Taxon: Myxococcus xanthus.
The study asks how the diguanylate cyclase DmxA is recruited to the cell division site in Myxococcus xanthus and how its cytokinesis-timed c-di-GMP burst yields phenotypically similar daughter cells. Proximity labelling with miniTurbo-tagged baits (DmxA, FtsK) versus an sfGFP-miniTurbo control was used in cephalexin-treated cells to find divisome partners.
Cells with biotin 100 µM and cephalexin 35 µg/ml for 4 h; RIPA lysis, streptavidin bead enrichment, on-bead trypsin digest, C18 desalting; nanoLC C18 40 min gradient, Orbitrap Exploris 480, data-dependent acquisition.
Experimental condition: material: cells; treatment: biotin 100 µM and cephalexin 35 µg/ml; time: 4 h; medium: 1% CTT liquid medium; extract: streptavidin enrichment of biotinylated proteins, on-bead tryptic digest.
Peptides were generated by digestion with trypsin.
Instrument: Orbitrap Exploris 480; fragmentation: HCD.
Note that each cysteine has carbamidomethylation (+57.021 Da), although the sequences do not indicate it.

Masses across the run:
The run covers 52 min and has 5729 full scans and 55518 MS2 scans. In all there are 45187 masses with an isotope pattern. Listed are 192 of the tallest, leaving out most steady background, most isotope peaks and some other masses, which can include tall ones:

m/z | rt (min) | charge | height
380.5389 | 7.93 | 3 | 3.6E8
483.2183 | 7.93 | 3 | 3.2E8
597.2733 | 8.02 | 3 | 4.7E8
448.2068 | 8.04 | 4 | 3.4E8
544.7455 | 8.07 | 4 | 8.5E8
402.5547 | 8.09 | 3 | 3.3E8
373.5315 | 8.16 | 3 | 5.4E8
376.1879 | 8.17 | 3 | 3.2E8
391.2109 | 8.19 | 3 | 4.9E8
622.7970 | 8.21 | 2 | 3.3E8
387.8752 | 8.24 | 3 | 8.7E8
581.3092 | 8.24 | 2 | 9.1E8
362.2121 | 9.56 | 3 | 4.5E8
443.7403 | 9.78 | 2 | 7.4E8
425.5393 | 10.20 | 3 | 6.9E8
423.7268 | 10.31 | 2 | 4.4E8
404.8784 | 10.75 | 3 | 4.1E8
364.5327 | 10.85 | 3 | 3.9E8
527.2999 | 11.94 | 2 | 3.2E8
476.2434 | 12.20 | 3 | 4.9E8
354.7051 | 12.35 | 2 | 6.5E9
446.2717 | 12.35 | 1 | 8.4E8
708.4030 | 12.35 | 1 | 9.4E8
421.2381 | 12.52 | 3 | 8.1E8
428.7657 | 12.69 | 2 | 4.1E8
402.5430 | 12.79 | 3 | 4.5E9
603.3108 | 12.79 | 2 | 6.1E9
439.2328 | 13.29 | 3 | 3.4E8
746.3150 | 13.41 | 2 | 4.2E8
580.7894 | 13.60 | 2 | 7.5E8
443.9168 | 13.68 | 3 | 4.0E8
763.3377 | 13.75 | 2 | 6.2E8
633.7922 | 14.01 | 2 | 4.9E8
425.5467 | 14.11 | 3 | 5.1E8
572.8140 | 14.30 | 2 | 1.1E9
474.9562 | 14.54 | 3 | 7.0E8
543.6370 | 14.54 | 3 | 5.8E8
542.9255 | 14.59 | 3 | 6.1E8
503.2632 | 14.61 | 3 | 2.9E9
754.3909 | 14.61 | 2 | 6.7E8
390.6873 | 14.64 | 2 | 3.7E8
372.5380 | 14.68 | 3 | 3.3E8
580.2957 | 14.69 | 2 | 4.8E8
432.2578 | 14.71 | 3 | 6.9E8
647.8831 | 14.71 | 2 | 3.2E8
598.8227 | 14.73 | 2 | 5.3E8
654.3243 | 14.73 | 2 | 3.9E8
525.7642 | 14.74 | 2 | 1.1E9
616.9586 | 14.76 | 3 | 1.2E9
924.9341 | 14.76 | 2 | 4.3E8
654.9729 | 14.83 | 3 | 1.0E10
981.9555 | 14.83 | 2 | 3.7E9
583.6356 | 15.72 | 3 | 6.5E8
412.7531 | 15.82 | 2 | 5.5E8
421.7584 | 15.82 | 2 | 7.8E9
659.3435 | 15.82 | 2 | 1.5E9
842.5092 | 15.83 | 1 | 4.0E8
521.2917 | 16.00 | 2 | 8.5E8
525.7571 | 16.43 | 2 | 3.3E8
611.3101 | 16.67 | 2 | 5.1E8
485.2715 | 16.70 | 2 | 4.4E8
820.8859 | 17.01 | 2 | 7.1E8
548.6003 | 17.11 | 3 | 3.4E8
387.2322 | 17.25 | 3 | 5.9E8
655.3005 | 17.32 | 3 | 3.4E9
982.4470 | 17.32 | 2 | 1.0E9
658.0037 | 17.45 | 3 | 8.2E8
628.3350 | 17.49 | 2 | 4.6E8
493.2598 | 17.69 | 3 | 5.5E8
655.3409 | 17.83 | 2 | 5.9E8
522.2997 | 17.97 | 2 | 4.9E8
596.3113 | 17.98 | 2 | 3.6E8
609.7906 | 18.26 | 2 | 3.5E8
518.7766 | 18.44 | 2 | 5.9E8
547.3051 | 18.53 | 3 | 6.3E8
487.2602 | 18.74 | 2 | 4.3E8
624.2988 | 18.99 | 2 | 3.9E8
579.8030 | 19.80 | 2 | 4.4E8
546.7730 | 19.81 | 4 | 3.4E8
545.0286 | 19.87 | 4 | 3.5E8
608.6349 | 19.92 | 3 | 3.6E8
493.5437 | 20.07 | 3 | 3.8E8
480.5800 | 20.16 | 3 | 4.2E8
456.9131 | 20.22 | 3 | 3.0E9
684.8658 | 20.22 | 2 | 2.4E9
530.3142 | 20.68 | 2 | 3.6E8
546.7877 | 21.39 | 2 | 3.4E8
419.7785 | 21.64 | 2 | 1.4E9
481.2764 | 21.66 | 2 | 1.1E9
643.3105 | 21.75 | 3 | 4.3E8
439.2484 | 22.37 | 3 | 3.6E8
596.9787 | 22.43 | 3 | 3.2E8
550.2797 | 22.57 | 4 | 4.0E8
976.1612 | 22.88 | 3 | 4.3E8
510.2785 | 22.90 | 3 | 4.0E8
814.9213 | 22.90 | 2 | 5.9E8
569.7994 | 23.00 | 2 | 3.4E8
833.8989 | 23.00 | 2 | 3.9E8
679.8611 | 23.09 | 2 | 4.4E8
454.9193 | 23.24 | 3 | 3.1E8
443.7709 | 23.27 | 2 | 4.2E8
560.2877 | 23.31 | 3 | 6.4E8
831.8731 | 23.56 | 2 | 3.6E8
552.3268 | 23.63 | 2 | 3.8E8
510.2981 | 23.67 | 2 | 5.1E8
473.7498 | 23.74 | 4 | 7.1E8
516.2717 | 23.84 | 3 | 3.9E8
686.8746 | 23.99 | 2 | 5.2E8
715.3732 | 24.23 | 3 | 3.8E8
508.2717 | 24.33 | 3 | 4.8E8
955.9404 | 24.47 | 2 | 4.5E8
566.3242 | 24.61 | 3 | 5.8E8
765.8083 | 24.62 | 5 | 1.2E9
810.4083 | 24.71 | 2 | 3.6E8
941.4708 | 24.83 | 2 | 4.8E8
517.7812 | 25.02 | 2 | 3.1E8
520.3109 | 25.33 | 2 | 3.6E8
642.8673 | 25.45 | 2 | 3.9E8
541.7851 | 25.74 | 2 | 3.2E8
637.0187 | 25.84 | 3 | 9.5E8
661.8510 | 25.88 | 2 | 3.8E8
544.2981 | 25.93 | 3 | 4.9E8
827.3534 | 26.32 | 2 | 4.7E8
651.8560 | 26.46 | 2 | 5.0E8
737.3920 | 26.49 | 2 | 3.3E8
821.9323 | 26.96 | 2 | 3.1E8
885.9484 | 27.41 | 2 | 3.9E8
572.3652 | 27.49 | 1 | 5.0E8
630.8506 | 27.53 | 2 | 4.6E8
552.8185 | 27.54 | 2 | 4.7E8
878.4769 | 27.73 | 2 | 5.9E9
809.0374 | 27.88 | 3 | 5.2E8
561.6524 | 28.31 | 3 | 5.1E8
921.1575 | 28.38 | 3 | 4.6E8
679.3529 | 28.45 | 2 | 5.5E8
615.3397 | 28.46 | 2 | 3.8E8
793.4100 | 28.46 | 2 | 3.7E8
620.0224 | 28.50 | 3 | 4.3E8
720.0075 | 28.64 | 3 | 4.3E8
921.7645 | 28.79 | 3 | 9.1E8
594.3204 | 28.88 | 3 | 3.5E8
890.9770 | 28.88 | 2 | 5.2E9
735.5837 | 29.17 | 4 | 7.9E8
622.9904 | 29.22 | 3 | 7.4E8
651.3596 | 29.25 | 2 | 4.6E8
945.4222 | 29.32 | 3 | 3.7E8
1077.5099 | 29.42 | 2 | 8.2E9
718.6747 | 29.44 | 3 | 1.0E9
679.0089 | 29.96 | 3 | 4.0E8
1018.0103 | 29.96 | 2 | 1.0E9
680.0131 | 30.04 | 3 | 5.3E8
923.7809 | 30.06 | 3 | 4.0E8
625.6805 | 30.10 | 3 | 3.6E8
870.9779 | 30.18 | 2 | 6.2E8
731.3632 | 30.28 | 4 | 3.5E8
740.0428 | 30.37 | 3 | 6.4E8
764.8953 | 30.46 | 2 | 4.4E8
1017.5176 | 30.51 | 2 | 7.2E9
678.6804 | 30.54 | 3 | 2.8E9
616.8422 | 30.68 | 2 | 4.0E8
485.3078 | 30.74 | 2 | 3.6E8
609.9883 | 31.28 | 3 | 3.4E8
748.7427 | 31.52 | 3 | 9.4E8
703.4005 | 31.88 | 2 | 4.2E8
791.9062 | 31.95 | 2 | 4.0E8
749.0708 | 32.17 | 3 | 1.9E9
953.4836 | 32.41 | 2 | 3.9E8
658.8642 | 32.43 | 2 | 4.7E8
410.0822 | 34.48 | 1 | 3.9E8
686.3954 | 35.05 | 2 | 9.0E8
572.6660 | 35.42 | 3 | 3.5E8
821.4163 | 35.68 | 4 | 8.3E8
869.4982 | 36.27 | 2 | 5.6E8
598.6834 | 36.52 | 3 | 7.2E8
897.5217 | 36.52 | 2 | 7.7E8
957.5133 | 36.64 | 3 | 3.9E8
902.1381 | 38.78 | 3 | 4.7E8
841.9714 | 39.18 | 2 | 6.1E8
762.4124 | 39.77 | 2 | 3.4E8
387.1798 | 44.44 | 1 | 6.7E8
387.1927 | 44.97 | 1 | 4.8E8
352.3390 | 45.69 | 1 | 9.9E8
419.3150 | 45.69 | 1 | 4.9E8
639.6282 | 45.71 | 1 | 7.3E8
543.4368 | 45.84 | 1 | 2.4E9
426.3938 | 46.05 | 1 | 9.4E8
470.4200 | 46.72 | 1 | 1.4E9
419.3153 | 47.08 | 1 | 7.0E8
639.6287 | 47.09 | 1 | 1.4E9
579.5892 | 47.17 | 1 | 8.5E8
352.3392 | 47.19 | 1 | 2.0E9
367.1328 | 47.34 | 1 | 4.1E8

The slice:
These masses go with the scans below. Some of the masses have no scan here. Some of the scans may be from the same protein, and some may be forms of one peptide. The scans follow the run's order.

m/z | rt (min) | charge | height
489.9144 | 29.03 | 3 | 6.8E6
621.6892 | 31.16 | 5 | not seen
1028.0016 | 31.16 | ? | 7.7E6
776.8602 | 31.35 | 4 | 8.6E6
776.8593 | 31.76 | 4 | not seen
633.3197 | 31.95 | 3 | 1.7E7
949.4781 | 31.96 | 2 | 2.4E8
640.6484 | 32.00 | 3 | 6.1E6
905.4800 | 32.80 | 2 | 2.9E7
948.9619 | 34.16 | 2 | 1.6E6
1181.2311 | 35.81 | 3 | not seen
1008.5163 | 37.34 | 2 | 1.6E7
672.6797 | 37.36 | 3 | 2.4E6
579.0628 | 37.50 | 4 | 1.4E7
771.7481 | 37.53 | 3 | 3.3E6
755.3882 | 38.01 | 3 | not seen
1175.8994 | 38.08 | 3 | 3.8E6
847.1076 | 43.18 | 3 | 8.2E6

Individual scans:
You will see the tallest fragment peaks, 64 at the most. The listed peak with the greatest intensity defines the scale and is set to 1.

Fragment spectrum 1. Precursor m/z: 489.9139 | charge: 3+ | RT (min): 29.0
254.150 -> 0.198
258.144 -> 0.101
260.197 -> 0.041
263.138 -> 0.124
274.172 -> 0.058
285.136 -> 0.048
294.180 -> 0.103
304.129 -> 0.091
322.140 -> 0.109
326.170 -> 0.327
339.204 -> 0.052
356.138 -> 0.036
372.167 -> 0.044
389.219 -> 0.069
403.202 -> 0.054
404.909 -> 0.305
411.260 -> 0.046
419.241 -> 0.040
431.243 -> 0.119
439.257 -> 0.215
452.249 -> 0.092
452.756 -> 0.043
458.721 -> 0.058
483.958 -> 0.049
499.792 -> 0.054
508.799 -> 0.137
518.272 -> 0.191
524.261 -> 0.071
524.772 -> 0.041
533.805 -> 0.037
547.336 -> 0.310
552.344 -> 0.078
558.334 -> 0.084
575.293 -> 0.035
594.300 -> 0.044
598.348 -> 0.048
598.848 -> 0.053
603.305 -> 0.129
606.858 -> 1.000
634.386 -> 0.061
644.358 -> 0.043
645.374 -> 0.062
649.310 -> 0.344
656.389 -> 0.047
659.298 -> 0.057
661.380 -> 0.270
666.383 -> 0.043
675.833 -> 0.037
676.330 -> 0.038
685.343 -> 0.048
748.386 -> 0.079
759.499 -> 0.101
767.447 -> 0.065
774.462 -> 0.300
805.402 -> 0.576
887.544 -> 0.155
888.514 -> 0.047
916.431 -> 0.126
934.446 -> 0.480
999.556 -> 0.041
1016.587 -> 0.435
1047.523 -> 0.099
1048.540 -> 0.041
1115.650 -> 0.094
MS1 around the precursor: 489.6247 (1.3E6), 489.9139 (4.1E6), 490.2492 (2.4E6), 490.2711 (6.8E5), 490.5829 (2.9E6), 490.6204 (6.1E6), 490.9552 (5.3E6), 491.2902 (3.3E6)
Identified fragments: y_2 at 294.180, y_3 at 431.243, y_4 at 518.272, y_5 at 649.310, y_6 at 748.386, y_7 at 805.402, y_7(2+) at 403.202, y_8 at 934.446, y_9 at 1047.523, y_9(2+) at 524.261, y_11(2+) at 603.305, b_2 at 263.138, y_8-18 at 916.431, y_8-18(2+) at 458.721, y_11-18(2+) at 594.300, y_12-18(2+) at 675.833, y_12-17(2+) at 676.330, internal YGT-18 at 304.129, internal YGT at 322.140, internal MSH at 356.138, internal SHF at 372.167
Candidate sequences:
  VYGTIEGVMSHFK (confident)
Source protein: NADH-quinone oxidoreductase subunit D (nuoD, Q1D8S7)

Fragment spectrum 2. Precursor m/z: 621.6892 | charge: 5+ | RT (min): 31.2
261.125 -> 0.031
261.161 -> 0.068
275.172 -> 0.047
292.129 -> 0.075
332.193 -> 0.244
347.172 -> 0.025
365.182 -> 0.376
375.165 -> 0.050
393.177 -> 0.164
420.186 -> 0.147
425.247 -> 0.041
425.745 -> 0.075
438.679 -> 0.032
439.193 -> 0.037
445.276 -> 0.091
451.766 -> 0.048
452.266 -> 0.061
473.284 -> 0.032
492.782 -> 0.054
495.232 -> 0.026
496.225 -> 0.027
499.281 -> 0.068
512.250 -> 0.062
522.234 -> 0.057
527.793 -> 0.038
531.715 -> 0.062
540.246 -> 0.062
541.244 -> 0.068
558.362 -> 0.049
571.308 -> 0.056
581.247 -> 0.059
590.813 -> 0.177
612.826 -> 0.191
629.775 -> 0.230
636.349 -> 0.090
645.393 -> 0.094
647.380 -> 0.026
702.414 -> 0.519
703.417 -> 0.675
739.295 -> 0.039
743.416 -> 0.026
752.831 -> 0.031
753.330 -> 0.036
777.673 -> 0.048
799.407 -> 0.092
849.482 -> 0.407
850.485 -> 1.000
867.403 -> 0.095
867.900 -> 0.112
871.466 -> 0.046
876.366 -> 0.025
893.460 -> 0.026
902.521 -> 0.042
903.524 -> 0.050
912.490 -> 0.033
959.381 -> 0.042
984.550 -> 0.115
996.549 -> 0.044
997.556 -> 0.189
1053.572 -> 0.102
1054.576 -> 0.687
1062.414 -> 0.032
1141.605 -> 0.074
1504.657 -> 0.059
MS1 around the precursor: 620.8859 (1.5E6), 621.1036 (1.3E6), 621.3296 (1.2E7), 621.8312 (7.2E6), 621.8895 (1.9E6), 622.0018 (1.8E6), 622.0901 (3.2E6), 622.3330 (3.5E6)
Identified fragments: y_6 at 739.295, y_7 at 876.366, y_7(2+) at 438.679, y_9 at 1062.414, y_9(2+) at 531.715, y_10(2+) at 581.247, y_11(2+) at 629.775, y_11(3+) at 420.186, y_13(3+) at 496.225, b_13(2+) at 867.403, b_13(2+) 13C at 867.900
Candidate sequences:
  TKPYWVYDRFDFDIPVGEHGDNYDR (probable)
Source protein: NADH-quinone oxidoreductase subunit D (nuoD, Q1D8S7)
Probable co-eluting peptide: TSGFFGSLLGAGK, 2+, precursor 621.33. Ions: y_3 at 275.172, y_4 at 332.193, b_4 at 393.177, y_5 at 445.276, b_5 at 540.246, y_6 at 558.362, y_7 at 645.393, y_8 at 702.414, y_9 at 849.482, y_10 at 996.549, y_11 at 1053.572

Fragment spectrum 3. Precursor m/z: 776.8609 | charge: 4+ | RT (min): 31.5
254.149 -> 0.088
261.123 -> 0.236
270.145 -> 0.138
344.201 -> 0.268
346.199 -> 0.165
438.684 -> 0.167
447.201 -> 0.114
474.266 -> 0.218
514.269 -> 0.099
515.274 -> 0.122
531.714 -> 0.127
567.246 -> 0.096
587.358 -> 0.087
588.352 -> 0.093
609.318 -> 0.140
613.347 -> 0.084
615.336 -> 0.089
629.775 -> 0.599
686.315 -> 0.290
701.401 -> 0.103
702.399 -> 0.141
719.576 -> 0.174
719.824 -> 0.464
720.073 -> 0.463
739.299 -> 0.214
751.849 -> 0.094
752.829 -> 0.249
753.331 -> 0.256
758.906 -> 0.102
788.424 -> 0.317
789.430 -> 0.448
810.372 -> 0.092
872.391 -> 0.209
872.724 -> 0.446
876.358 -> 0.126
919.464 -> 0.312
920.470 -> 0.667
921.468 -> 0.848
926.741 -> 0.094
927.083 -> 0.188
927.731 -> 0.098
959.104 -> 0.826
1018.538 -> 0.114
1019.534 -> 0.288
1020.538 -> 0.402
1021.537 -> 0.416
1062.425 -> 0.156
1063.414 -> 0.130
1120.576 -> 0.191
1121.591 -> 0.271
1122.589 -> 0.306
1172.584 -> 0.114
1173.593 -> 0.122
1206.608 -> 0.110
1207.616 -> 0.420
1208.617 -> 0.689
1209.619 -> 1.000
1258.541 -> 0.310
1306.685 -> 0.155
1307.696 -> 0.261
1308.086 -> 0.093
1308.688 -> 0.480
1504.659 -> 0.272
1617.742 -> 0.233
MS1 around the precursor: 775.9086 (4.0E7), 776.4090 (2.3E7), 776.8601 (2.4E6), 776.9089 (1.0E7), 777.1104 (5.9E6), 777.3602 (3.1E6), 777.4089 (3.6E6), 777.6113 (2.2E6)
Same neutral mass as scan 2, at another charge and at about the same time. Recurring here: that scan's y_6, y_7, y_7(2+), y_9, y_9(2+) and y_11(2+).
Identified fragments: y_4 at 567.246, y_6 at 739.299, y_7 at 876.358, y_7(2+) at 438.684, y_9 at 1062.425, y_9(2+) at 531.714, y_11 at 1258.541, y_11(2+) at 629.775, y_12(2+) at 686.315, y_20(3+) at 810.372, y_21(2+) at 1308.086, y_21(3+) at 872.391, y_22(3+) at 926.741, y_23(3+) at 959.104, y_23(4+) at 719.576, b_9 at 1209.619, b_7-18 at 920.470, internal PVG at 254.149, internal PYW at 447.201, y_23(4+) 13C at 719.824, y_23(4+) 13C2 at 720.073, y_21(3+) 13C at 872.724, y_22(3+) 13C at 927.083
Candidate sequences:
  TKPYWVYDRFDFDIPVGEHGDNYDR (probable)
Source protein: NADH-quinone oxidoreductase subunit D (nuoD, Q1D8S7)
Probable co-eluting peptide: MLVSTVMSNIGLER, 2+, precursor 775.40. Ions: b_3 at 344.201, y_4 at 474.266, y_7 at 788.424, y_8 at 919.464, y_9 at 1018.538, y_11 at 1206.608

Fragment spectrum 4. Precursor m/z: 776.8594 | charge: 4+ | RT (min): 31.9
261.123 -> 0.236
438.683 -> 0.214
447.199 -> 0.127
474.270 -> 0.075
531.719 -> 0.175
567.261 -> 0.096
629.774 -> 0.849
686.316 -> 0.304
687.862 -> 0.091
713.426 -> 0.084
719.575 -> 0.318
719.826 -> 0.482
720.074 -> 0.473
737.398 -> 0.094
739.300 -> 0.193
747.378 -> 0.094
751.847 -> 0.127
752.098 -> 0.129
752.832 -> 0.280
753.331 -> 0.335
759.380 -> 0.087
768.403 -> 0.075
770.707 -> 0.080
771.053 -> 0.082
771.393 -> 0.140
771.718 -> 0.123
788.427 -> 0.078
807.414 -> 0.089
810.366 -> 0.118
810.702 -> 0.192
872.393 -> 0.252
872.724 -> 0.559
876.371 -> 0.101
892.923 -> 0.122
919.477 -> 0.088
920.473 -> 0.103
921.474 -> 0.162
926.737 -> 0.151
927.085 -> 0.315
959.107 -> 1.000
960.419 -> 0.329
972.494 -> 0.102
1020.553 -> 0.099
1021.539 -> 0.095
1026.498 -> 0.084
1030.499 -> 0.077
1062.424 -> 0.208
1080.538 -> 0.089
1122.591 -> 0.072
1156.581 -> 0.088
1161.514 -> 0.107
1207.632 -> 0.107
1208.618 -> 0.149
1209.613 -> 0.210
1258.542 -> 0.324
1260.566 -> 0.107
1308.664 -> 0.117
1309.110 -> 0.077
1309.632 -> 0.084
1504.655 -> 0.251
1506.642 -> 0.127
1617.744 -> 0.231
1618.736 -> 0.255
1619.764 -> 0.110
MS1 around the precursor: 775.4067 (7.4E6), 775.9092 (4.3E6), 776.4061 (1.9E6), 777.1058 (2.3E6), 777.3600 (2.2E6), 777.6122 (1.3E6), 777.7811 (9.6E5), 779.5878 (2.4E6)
Same neutral mass as scan 2, at another charge. The peaks in common include that scan's y_6, y_7, y_7(2+), y_9, y_9(2+) and y_11(2+).
Identified fragments: y_4 at 567.261, y_6 at 739.300, y_7 at 876.371, y_7(2+) at 438.683, y_9 at 1062.424, y_9(2+) at 531.719, y_10 at 1161.514, y_11 at 1258.542, y_11(2+) at 629.774, y_12(2+) at 686.316, y_20(3+) at 810.366, y_21(3+) at 872.393, y_22(3+) at 926.737, y_23(3+) at 959.107, y_23(4+) at 719.575, b_9 at 1209.613, b_7-18 at 920.473, b_21-18(2+) at 1260.566, y_23(4+) 13C at 719.826, y_23(4+) 13C2 at 720.074, y_20(3+) 13C at 810.702, y_21(3+) 13C at 872.724
Candidate sequences:
  TKPYWVYDRFDFDIPVGEHGDNYDR (confident)
Source protein: NADH-quinone oxidoreductase subunit D (nuoD, Q1D8S7)

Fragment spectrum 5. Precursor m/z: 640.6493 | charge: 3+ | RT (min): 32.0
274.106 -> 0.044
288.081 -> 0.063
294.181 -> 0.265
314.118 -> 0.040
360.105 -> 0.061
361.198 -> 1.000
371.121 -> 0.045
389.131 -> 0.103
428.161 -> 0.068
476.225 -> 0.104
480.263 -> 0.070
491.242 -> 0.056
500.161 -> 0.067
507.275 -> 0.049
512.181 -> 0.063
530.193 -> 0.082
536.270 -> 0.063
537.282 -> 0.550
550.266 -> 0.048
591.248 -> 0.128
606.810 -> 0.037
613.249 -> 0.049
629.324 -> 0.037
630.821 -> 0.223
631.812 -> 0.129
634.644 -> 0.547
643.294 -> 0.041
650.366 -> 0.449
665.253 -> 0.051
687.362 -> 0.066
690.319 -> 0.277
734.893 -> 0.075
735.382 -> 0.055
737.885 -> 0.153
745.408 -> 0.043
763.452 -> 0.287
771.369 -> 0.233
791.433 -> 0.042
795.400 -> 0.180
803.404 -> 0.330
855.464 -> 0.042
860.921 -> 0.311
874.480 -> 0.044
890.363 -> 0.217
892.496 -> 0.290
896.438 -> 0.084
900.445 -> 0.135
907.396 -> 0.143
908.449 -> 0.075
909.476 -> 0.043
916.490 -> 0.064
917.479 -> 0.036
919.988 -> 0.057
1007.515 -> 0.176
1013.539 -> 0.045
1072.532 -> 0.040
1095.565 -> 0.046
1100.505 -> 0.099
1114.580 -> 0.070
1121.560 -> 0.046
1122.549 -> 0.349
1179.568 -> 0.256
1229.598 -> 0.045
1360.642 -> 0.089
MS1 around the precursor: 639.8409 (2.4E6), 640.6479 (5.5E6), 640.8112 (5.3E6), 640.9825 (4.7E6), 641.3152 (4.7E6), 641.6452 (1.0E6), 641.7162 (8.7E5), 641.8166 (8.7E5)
Identified fragments: none
Candidate sequences: none found

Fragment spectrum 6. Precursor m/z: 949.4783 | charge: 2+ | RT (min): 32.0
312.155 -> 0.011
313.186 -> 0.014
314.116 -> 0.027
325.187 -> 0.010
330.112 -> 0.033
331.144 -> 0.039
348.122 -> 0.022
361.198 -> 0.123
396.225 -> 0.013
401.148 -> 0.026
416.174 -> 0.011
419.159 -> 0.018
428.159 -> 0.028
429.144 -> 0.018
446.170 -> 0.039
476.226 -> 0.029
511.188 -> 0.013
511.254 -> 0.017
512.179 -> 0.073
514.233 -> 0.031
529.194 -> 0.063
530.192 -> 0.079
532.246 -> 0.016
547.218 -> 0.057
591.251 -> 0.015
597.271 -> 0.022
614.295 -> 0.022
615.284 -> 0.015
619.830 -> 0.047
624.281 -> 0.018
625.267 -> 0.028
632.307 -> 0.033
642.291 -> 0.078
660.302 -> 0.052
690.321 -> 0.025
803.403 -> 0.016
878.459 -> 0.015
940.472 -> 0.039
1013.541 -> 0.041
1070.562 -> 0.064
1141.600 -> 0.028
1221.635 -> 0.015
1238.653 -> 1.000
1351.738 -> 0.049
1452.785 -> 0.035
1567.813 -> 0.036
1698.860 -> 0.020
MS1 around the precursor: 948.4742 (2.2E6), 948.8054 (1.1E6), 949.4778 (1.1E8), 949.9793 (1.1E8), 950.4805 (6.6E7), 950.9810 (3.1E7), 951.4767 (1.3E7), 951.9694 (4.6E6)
Identified fragments: y_2 at 361.198, y_3 at 476.226, y_4 at 591.251, y_5 at 690.321, y_6 at 803.403, y_8 at 1013.541, y_9 at 1070.562, y_10 at 1141.600, y_11 at 1238.653, y_11(2+) at 619.830, y_12 at 1351.738, y_13 at 1452.785, y_14 at 1567.813, y_15 at 1698.860, b_3 at 331.144, b_4 at 446.170, b_5 at 547.218, b_6 at 660.302, y_11-17 at 1221.635, b_3-17 at 314.116, b_4-18 at 428.159, b_4-17 at 429.144, b_5-17 at 530.192, b_6-18 at 642.291, a_6 at 632.307, precursor-18(2+) at 940.472, internal MDT-18 at 330.112, internal MDT at 348.122, internal AMDT at 419.159
Candidate sequences:
  QAMDTIPAGPIIVDDWR (confident)
Source protein: NADH-quinone oxidoreductase subunit D (nuoD, Q1D8S7)

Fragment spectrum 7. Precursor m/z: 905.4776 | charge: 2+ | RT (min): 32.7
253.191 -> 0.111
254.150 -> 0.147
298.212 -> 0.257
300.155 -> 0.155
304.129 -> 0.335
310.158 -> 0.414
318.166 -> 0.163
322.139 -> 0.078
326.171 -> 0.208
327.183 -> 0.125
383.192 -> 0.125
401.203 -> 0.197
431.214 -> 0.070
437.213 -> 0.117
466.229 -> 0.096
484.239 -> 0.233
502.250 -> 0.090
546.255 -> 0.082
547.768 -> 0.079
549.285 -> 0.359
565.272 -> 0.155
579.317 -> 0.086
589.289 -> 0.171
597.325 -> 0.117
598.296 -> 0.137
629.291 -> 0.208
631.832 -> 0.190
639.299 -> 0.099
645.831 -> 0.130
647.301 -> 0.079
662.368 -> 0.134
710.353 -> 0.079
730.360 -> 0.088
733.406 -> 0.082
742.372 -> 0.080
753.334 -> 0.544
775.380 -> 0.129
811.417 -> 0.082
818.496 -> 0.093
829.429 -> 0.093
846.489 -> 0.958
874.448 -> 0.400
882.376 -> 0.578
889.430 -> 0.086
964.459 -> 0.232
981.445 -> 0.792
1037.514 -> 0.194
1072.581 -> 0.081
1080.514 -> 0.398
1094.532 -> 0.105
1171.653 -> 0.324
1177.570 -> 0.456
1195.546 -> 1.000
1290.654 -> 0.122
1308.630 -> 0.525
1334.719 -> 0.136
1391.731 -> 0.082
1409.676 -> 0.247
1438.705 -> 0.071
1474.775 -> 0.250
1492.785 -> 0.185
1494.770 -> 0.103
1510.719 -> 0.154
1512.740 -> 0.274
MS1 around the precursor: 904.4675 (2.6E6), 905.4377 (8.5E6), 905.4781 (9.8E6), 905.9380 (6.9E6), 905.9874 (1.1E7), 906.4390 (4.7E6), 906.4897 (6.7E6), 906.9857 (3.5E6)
Identified fragments: y_3 at 318.166, y_6 at 639.299, y_9 at 964.459, y_12 at 1512.740, b_3 at 298.212, b_6 at 846.489, b_8 at 1072.581, b_9 at 1171.653, b_10 at 1334.719, b_11 at 1391.731, b_12 at 1492.785, y_3-18 at 300.155, y_4-18 at 401.203, b_12-18 at 1474.775, a_6 at 818.496, internal YGT-18 at 304.129, internal YGT at 322.139, internal PEV at 326.171, internal PEVYG at 546.255, internal PPK[Biotin] at 549.285, internal PEVYGT at 647.301, internal LPPK[Biotin] at 662.368, internal PPK[Biotin]PE at 775.380, internal PPK[Biotin]PEV at 874.448
Candidate sequences:
  IALPPK[Biotin]PEVYGTIEG (probable)
Source protein: NADH-quinone oxidoreductase subunit D (nuoD, Q1D8S7)

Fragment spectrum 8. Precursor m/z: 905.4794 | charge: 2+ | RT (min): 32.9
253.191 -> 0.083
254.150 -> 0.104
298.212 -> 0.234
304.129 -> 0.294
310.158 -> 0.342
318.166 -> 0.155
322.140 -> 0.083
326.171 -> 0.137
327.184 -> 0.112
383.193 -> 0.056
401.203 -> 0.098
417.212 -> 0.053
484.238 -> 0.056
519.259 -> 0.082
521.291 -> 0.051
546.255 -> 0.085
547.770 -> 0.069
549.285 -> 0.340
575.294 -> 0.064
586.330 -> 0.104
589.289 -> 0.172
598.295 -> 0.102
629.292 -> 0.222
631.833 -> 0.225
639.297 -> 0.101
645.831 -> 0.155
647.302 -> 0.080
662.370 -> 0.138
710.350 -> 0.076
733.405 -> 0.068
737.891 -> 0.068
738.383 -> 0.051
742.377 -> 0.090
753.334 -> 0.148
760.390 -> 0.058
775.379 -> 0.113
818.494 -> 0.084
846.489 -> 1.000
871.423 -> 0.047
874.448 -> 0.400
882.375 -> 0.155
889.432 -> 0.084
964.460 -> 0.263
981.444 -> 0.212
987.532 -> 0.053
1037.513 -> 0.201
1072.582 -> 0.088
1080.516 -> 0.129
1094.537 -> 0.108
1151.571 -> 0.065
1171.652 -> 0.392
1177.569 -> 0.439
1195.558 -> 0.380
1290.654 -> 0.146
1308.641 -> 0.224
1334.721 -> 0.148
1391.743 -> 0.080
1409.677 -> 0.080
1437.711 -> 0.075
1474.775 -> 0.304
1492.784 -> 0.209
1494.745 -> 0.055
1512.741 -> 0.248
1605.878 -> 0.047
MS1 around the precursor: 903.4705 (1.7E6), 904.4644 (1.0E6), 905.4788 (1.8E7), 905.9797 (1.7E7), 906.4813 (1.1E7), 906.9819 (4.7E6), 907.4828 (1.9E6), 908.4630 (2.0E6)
The same precursor as scan 7 and at about the same time. Shared peaks include that scan's b_9, b_10, b_11, b_12, y_3, y_6, y_9 and y_12.
Identified fragments: y_3 at 318.166, y_6 at 639.297, y_9 at 964.460, y_12 at 1512.741, b_3 at 298.212, b_6 at 846.489, b_8 at 1072.582, b_9 at 1171.652, b_9(2+) at 586.330, b_10 at 1334.721, b_11 at 1391.743, b_12 at 1492.784, b_13 at 1605.878, y_4-18 at 401.203, b_12-18 at 1474.775, b_12-18(2+) at 737.891, b_12-17(2+) at 738.383, a_6 at 818.494, internal YGT-18 at 304.129, internal YGT at 322.140, internal PEV at 326.171, internal PEVYG at 546.255, internal PPK[Biotin] at 549.285, internal PEVYGT at 647.302, internal LPPK[Biotin] at 662.370, internal PPK[Biotin]PE at 775.379, internal PPK[Biotin]PEV at 874.448
Candidate sequences:
  IALPPK[Biotin]PEVYGTIEG (probable)
Source protein: NADH-quinone oxidoreductase subunit D (nuoD, Q1D8S7)

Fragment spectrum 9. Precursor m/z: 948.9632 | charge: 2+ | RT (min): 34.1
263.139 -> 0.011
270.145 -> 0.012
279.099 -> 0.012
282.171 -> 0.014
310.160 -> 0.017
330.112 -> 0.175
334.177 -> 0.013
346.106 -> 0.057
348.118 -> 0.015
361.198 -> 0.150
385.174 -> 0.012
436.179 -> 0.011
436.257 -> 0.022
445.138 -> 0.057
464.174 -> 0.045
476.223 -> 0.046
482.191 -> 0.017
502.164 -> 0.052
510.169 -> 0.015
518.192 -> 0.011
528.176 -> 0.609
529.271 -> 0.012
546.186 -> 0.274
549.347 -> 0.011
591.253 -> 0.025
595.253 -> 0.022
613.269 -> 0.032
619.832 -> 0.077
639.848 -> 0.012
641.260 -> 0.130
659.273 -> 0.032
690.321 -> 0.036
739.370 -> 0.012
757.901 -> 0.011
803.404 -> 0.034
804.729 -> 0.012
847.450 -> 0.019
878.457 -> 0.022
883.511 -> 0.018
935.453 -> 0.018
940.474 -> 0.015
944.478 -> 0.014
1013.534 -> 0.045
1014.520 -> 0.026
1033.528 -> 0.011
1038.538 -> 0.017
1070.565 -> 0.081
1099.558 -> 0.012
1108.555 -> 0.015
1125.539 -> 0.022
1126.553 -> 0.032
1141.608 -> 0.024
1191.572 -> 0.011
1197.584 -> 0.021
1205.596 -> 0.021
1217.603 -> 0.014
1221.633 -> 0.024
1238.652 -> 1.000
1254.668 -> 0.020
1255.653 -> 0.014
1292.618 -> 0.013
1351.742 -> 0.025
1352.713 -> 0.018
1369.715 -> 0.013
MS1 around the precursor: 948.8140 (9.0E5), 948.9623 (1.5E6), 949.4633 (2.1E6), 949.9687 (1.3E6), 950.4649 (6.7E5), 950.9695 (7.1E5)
Against scan 6, this peptide measures about 1.03 Da lighter. Recurring here: scan 6's y_5, y_6, y_8, y_9, y_10, y_11, y_11(2+) and y_12. Shifted by that mass: scan 6's b_3 to 330.112, b_4 to 445.138, b_5 to 546.186, b_6 to 659.273.
Identified fragments: y_2 at 361.198, y_3 at 476.223, y_4 at 591.253, y_5 at 690.321, y_6 at 803.404, y_8 at 1013.534, y_9 at 1070.565, y_10 at 1141.608, y_11 at 1238.652, y_11(2+) at 619.832, y_12 at 1351.742, b_3 at 330.112, b_4 at 445.138, b_5 at 546.186, b_6 at 659.273, y_11-17 at 1221.633, b_5-64 at 482.191, b_5-18 at 528.176, b_6-18 at 641.260, a_5 at 518.192, internal PAGPI at 436.257
Candidate sequences:
  [Gln->pyro-Glu]-QAM[Oxidation]DTIPAGPIIVDDWR (confident)
Source protein: NADH-quinone oxidoreductase subunit D (nuoD, Q1D8S7)

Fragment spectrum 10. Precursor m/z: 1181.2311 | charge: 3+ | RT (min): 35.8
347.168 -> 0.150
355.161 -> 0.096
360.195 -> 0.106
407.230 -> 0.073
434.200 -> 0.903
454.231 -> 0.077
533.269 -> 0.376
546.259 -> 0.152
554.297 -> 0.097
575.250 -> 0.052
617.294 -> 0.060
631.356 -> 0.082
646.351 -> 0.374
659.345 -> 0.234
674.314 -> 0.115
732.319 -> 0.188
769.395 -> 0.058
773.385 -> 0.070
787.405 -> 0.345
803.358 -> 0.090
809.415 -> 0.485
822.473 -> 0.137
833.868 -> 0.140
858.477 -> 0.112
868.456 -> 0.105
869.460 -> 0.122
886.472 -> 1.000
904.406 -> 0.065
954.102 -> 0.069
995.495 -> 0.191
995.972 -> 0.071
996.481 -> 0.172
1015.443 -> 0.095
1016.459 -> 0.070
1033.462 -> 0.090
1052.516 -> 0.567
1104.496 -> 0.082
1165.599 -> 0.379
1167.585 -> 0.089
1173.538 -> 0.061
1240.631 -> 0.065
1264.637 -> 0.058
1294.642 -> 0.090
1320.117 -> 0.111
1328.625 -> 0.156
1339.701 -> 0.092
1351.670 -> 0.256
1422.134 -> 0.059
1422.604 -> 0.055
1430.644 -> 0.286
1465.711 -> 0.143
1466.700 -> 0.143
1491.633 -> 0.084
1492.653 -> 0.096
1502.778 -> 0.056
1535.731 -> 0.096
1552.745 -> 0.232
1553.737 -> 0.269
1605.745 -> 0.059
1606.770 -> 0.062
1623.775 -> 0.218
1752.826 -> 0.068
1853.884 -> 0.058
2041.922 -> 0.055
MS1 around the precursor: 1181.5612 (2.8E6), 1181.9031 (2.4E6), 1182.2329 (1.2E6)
Identified fragments: y_3 at 347.168, y_4 at 434.200, y_5 at 533.269, y_6 at 646.351, y_7 at 809.415, y_8 at 995.495, y_9 at 1052.516, y_10 at 1165.599, y_11 at 1294.642, y_12 at 1351.670, y_13 at 1465.711, y_14 at 1552.745, y_15 at 1623.775, y_16 at 1752.826, y_17 at 1853.884, y_25(2+) at 1328.625, b_3 at 360.195, b_5 at 546.259, b_6 at 659.345, b_7 at 787.405, b_8 at 886.472, b_12 at 1240.631, b_13 at 1339.701, b_14 at 1502.778, y_14-17 at 1535.731, y_15-17 at 1606.770, y_25-17(2+) at 1320.117, b_7-18 at 769.395, b_8-64 at 822.473, b_8-18 at 868.456, a_8 at 858.477, internal PAGE at 355.161, internal PAGEV at 454.231, internal PAGEVY at 617.294, y_14 13C at 1553.737
Candidate sequences:
  LVM[Oxidation]EGIQVPAGEVYDATEASNGELGWYLVSDGR (confident)
Source protein: NADH-quinone oxidoreductase subunit D (nuoD, Q1D8S7)

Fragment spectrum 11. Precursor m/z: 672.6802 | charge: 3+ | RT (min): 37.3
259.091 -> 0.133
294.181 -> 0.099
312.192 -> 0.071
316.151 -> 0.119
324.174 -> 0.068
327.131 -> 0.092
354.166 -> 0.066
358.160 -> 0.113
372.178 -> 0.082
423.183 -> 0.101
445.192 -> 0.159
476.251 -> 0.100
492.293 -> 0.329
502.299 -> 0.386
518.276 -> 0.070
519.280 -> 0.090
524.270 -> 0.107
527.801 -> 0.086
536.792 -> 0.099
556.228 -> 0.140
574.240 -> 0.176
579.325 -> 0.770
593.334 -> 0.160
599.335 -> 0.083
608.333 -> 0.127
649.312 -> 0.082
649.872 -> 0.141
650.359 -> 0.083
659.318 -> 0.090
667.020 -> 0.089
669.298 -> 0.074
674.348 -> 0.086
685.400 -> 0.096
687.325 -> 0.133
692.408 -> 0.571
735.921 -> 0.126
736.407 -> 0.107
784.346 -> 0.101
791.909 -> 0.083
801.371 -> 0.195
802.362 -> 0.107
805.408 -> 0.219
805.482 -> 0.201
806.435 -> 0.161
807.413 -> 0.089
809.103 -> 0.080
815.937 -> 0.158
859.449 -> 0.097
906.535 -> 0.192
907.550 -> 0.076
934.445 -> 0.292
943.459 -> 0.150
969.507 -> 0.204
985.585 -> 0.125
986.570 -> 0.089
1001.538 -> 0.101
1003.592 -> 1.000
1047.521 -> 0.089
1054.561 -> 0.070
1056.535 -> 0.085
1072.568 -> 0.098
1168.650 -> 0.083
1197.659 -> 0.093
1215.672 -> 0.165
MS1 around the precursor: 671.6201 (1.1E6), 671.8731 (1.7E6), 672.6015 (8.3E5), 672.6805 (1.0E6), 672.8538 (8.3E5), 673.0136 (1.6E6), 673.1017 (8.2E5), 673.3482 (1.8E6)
Against scan 1, this peptide measures about 548.30 Da heavier. Recurring here: scan 1's y_2, y_4, y_5, y_7, y_8, y_9 and y_9(2+).
Identified fragments: y_2 at 294.181, y_4 at 518.276, y_5 at 649.312, y_7 at 805.408, y_8 at 934.445, y_9 at 1047.521, y_9(2+) at 524.270, b_9 at 969.507, y_5-18(2+) at 316.151, b_9-18(2+) at 476.251
Candidate sequences:
  PPKPEVYGTIEGVMSHFK (probable)
Source protein: NADH-quinone oxidoreductase subunit D (nuoD, Q1D8S7)

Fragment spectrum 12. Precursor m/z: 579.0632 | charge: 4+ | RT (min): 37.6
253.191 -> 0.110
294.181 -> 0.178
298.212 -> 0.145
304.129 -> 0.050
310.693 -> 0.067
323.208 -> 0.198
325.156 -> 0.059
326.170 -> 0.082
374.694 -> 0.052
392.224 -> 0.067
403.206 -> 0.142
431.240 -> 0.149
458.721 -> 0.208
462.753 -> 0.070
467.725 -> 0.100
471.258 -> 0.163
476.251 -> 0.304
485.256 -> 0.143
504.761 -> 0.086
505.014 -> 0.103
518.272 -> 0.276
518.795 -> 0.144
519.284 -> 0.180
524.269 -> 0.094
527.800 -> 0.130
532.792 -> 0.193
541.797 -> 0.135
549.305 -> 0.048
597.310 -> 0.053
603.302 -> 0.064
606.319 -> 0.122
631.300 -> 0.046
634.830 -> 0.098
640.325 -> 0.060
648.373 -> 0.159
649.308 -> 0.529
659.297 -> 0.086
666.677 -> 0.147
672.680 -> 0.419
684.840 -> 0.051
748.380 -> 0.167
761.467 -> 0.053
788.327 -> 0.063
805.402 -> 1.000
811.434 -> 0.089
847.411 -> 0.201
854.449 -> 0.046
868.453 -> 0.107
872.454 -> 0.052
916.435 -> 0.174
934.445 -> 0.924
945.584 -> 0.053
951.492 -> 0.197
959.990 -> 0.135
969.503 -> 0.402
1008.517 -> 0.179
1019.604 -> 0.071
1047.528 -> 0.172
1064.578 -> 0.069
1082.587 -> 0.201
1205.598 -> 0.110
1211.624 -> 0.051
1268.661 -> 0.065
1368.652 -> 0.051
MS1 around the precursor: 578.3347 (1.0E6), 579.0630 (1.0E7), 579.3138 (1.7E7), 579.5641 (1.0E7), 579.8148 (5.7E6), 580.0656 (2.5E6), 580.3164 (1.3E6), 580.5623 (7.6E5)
Compared with scan 11, the neutral mass is about 297.20 Da heavier. The peaks in common include scan 11's y_2, y_4, y_5, y_7, y_8, y_9 and y_9(2+).
Identified fragments: y_2 at 294.181, y_3 at 431.240, y_4 at 518.272, y_5 at 649.308, y_5(2+) at 325.156, y_6 at 748.380, y_6(2+) at 374.694, y_7 at 805.402, y_7(2+) at 403.206, y_8 at 934.445, y_8(2+) at 467.725, y_9 at 1047.528, y_9(2+) at 524.269, y_11 at 1205.598, y_11(2+) at 603.302, y_12 at 1368.652, y_12(2+) at 684.840, y_15(2+) at 847.411, y_17(2+) at 959.990, y_17(3+) at 640.325, y_18(2+) at 1008.517, y_18(3+) at 672.680, y_18(4+) at 504.761, b_3 at 298.212, b_9 at 945.584, y_5-18 at 631.300, y_8-18 at 916.435, y_8-18(2+) at 458.721, internal PPK at 323.208, internal PEV at 326.170, internal PPKPE at 549.305, internal PPKPEV at 648.373, y_18(4+) 13C at 505.014
Candidate sequences:
  IALPPKPEVYGTIEGVMSHFK (confident)
Source protein: NADH-quinone oxidoreductase subunit D (nuoD, Q1D8S7)

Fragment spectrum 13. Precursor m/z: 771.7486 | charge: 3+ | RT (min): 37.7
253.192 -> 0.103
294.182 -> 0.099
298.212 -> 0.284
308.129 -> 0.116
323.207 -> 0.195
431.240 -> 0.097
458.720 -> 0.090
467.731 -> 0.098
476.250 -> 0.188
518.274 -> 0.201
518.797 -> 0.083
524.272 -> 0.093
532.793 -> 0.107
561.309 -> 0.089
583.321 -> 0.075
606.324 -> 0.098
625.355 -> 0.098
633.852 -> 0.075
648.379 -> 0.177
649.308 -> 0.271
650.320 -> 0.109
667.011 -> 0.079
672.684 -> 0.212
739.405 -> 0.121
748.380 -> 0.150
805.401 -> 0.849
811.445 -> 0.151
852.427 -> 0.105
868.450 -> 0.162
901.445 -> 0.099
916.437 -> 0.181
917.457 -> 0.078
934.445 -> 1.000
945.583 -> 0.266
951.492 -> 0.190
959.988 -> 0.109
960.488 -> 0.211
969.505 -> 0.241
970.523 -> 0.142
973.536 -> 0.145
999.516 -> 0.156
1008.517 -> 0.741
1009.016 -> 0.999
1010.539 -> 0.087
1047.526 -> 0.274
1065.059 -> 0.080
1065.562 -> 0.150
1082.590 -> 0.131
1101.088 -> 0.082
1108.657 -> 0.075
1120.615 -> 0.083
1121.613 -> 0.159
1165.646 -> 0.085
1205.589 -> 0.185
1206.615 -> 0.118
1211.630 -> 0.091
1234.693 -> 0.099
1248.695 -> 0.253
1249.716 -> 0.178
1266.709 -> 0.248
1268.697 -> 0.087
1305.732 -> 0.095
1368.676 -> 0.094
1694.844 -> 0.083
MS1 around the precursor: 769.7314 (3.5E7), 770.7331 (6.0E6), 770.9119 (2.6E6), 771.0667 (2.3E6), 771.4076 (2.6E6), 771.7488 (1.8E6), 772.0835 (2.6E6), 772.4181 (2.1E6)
The same neutral mass as scan 12, at another charge and at about the same time. Recurring here: scan 12's y_8(2+), y_9, y_9(2+), y_11, y_12, y_17(2+), y_18(2+) and y_18(3+).
Identified fragments: y_2 at 294.182, y_3 at 431.240, y_4 at 518.274, y_5 at 649.308, y_6 at 748.380, y_7 at 805.401, y_8 at 934.445, y_8(2+) at 467.731, y_9 at 1047.526, y_9(2+) at 524.272, y_11 at 1205.589, y_12 at 1368.676, y_17(2+) at 959.988, y_18(2+) at 1008.517, y_18(3+) at 672.684, y_19(2+) at 1065.059, b_3 at 298.212, b_9 at 945.583, b_10 at 1108.657, b_11 at 1165.646, b_12 at 1266.709, b_12(2+) at 633.852, b_19(2+) at 1010.539, y_8-18 at 916.437, y_8-18(2+) at 458.720, y_17-17(2+) at 951.492, y_18-18(2+) at 999.516, b_12-18 at 1248.695, b_12-17(2+) at 625.355, internal PPK at 323.207, y_17(2+) 13C at 960.488, y_18(2+) 13C at 1009.016, y_19(2+) 13C at 1065.562
Candidate sequences:
  IALPPKPEVYGTIEGVMSHFK (confident)
Source protein: NADH-quinone oxidoreductase subunit D (nuoD, Q1D8S7)

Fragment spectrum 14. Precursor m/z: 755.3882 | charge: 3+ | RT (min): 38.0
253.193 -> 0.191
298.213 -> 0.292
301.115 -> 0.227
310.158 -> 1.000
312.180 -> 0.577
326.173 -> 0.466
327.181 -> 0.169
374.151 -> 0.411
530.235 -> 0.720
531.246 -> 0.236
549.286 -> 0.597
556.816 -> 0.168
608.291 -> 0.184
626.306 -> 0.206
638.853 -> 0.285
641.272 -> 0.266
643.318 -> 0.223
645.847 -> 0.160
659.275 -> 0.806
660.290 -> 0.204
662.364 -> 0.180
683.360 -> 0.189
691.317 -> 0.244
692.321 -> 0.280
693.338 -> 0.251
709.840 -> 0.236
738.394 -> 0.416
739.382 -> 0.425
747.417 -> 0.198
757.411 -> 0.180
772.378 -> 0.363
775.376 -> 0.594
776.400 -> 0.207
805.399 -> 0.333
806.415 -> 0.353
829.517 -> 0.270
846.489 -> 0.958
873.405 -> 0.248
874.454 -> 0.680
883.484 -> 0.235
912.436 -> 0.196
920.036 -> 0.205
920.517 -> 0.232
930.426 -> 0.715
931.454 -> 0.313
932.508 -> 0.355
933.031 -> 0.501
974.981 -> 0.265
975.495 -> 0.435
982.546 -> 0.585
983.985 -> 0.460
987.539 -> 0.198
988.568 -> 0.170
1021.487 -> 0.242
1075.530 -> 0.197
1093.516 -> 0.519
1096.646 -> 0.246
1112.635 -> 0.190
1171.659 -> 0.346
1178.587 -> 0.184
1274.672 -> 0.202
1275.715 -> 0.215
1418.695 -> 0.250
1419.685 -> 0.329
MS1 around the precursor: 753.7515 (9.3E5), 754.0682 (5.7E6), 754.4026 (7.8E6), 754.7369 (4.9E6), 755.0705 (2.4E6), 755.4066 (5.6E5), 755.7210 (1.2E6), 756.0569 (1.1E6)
Relative to scan 8, this peptide measures about 454.20 Da heavier. The peaks in common include that scan's b_3, b_6 and b_9. Moved by the same mass: scan 8's y_3 to 772.378 (y_7 here), y_6 to 1093.516 (y_10 here).
Identified fragments: y_3 at 374.151, y_5 at 530.235, y_6 at 659.275, y_7 at 772.378, y_8 at 873.405, y_9 at 930.426, y_10 at 1093.516, y_13(2+) at 709.840, y_16(2+) at 983.985, b_3 at 298.213, b_6 at 846.489, b_9 at 1171.659, y_6-18 at 641.272, y_9-18 at 912.436, y_16-18(2+) at 974.981, b_12-17(2+) at 738.394, internal PEV at 326.173, internal PPK[Biotin] at 549.286, internal PPK[Biotin]PEV at 874.454
Candidate sequences:
  IALPPK[Biotin]PEVYGTIEGVMSH (probable)
Source protein: NADH-quinone oxidoreductase subunit D (nuoD, Q1D8S7)

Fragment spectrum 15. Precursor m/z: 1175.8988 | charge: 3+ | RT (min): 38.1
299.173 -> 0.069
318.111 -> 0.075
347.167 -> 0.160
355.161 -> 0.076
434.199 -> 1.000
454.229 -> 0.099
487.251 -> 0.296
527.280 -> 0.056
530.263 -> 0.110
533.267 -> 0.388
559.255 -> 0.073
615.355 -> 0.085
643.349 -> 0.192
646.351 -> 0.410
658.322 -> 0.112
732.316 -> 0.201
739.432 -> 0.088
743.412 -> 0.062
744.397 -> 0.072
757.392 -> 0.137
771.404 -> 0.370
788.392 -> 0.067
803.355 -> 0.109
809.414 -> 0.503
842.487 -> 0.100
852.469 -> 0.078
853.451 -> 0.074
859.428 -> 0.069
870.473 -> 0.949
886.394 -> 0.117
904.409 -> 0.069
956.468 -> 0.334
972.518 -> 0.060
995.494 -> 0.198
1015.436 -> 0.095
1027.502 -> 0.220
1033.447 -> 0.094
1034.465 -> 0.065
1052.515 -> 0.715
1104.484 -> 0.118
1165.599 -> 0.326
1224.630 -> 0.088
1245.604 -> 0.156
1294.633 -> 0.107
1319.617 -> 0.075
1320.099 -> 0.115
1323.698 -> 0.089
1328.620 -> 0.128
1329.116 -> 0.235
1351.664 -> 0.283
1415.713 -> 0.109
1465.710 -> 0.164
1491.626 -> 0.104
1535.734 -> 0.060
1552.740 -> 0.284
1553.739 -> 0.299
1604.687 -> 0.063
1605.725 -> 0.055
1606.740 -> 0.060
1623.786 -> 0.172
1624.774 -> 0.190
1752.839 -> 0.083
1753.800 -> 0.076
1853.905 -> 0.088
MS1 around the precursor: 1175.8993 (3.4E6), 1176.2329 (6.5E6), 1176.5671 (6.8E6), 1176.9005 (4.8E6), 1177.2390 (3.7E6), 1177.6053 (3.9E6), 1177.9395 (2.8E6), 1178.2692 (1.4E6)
Compared with scan 10, this peptide measures about 16.00 Da lighter. The peaks in common include scan 10's y_9, y_10, y_11, y_12, y_13, y_14, y_15 and y_25(2+). Moved by the same mass: scan 10's b_5 to 530.263, b_6 to 643.349, b_7 to 771.404, b_8 to 870.473, b_12 to 1224.630.
Identified fragments: y_3 at 347.167, y_4 at 434.199, y_5 at 533.267, y_6 at 646.351, y_7 at 809.414, y_8 at 995.494, y_9 at 1052.515, y_10 at 1165.599, y_11 at 1294.633, y_12 at 1351.664, y_13 at 1465.710, y_14 at 1552.740, y_15 at 1623.786, y_25(2+) at 1328.620, b_5 at 530.263, b_6 at 643.349, b_7 at 771.404, b_8 at 870.473, b_12 at 1224.630, b_13 at 1323.698, y_15-17 at 1606.740, y_25-18(2+) at 1319.617, y_25-17(2+) at 1320.099, b_8-18 at 852.469, b_8-17 at 853.451, a_6 at 615.355, a_7 at 743.412, internal GIQ at 299.173, internal MEG at 318.111, internal PAGE at 355.161, internal PAGEV at 454.229, y_25(2+) 13C at 1329.116, y_14 13C at 1553.739
Candidate sequences:
  LVMEGIQVPAGEVYDATEASNGELGWYLVSDGR (confident)
Source protein: NADH-quinone oxidoreductase subunit D (nuoD, Q1D8S7)

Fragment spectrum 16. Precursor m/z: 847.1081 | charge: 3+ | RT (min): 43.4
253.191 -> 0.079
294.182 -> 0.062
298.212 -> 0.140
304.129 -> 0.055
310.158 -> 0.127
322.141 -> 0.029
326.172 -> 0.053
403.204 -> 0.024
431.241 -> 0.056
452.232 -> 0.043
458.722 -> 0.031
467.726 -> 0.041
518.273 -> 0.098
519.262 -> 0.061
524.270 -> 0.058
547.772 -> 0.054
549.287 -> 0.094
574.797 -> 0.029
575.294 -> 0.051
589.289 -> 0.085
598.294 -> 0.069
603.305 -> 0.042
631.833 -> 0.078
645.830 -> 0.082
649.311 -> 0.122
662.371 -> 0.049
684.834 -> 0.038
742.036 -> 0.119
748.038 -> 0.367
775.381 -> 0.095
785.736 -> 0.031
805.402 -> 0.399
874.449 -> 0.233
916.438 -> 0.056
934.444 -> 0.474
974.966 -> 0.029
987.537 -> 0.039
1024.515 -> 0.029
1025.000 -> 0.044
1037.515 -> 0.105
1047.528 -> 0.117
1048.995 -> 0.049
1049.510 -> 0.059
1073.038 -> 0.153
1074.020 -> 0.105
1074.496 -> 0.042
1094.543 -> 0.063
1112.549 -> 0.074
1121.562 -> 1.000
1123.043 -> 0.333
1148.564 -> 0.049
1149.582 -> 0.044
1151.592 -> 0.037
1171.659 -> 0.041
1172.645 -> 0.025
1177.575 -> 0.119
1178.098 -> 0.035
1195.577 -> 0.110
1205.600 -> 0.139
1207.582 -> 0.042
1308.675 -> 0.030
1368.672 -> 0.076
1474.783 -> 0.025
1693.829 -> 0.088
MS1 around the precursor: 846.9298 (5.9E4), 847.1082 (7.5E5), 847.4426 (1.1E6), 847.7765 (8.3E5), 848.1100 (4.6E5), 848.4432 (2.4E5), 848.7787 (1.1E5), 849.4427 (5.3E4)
Against scan 13, the neutral mass is about 226.08 Da heavier. The peaks in common include that scan's y_5, y_7, y_8, y_8(2+), y_9, y_9(2+), y_11 and y_12. Moved by the same mass, divided by the ion's charge: that scan's b_9 to 1171.659, y_17(2+) to 1073.038, y_18(2+) to 1121.562, y_18(3+) to 748.038, y_19(2+) to 1178.098.
Identified fragments: y_2 at 294.182, y_3 at 431.241, y_4 at 518.273, y_5 at 649.311, y_7 at 805.402, y_7(2+) at 403.204, y_8 at 934.444, y_8(2+) at 467.726, y_9 at 1047.528, y_9(2+) at 524.270, y_10 at 1148.564, y_10(2+) at 574.797, y_11 at 1205.600, y_11(2+) at 603.305, y_12 at 1368.672, y_12(2+) at 684.834, y_15 at 1693.829, y_16(2+) at 1024.515, y_17(2+) at 1073.038, y_18(2+) at 1121.562, y_18(3+) at 748.038, y_19(2+) at 1178.098, y_19(3+) at 785.736, b_3 at 298.212, b_9 at 1171.659, y_8-18 at 916.438, y_8-18(2+) at 458.722, y_18-18(2+) at 1112.549, b_12-18 at 1474.783, internal YGT-18 at 304.129, internal YGT at 322.141, internal PEV at 326.172, internal PK[Biotin] at 452.232, internal PPK[Biotin] at 549.287, internal LPPK[Biotin] at 662.371, internal PPK[Biotin]PE at 775.381, internal PPK[Biotin]PEV at 874.449
Candidate sequences:
  IALPPK[Biotin]PEVYGTIEGVMSHFK (probable)
Source protein: NADH-quinone oxidoreductase subunit D (nuoD, Q1D8S7)

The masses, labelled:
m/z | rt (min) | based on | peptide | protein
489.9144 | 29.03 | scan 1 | VYGTIEGVMSHFK | nuoD
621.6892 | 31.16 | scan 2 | TKPYWVYDRFDFDIPVGEHGDNYDR | nuoD
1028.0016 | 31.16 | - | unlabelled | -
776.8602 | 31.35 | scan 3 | TKPYWVYDRFDFDIPVGEHGDNYDR | nuoD
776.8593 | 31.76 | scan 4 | TKPYWVYDRFDFDIPVGEHGDNYDR | nuoD
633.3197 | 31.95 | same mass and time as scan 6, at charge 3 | QAMDTIPAGPIIVDDWR | nuoD
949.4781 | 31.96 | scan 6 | QAMDTIPAGPIIVDDWR | nuoD
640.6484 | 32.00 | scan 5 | unlabelled | -
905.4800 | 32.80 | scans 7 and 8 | IALPPK[Biotin]PEVYGTIEG | nuoD
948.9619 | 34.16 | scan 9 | [Gln->pyro-Glu]-QAM[Oxidation]DTIPAGPIIVDDWR | nuoD
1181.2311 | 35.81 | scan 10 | LVM[Oxidation]EGIQVPAGEVYDATEASNGELGWYLVSDGR | nuoD
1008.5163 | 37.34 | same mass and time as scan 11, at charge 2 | PPKPEVYGTIEGVMSHFK | nuoD
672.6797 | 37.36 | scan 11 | PPKPEVYGTIEGVMSHFK | nuoD
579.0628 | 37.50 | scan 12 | IALPPKPEVYGTIEGVMSHFK | nuoD
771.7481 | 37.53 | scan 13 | IALPPKPEVYGTIEGVMSHFK | nuoD
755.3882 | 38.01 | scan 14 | IALPPK[Biotin]PEVYGTIEGVMSH | nuoD
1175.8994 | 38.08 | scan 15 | LVMEGIQVPAGEVYDATEASNGELGWYLVSDGR | nuoD
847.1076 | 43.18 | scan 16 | IALPPK[Biotin]PEVYGTIEGVMSHFK | nuoD

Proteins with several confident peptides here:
- Scans 1, 2, 3, 4, 6, 7, 8, 9, 10, 11, 12, 13, 14, 15 and 16: 8 peptides of NADH-quinone oxidoreductase subunit D (nuoD, Q1D8S7). These scans cover residues 257-281 and 298-368 of its 415 residues.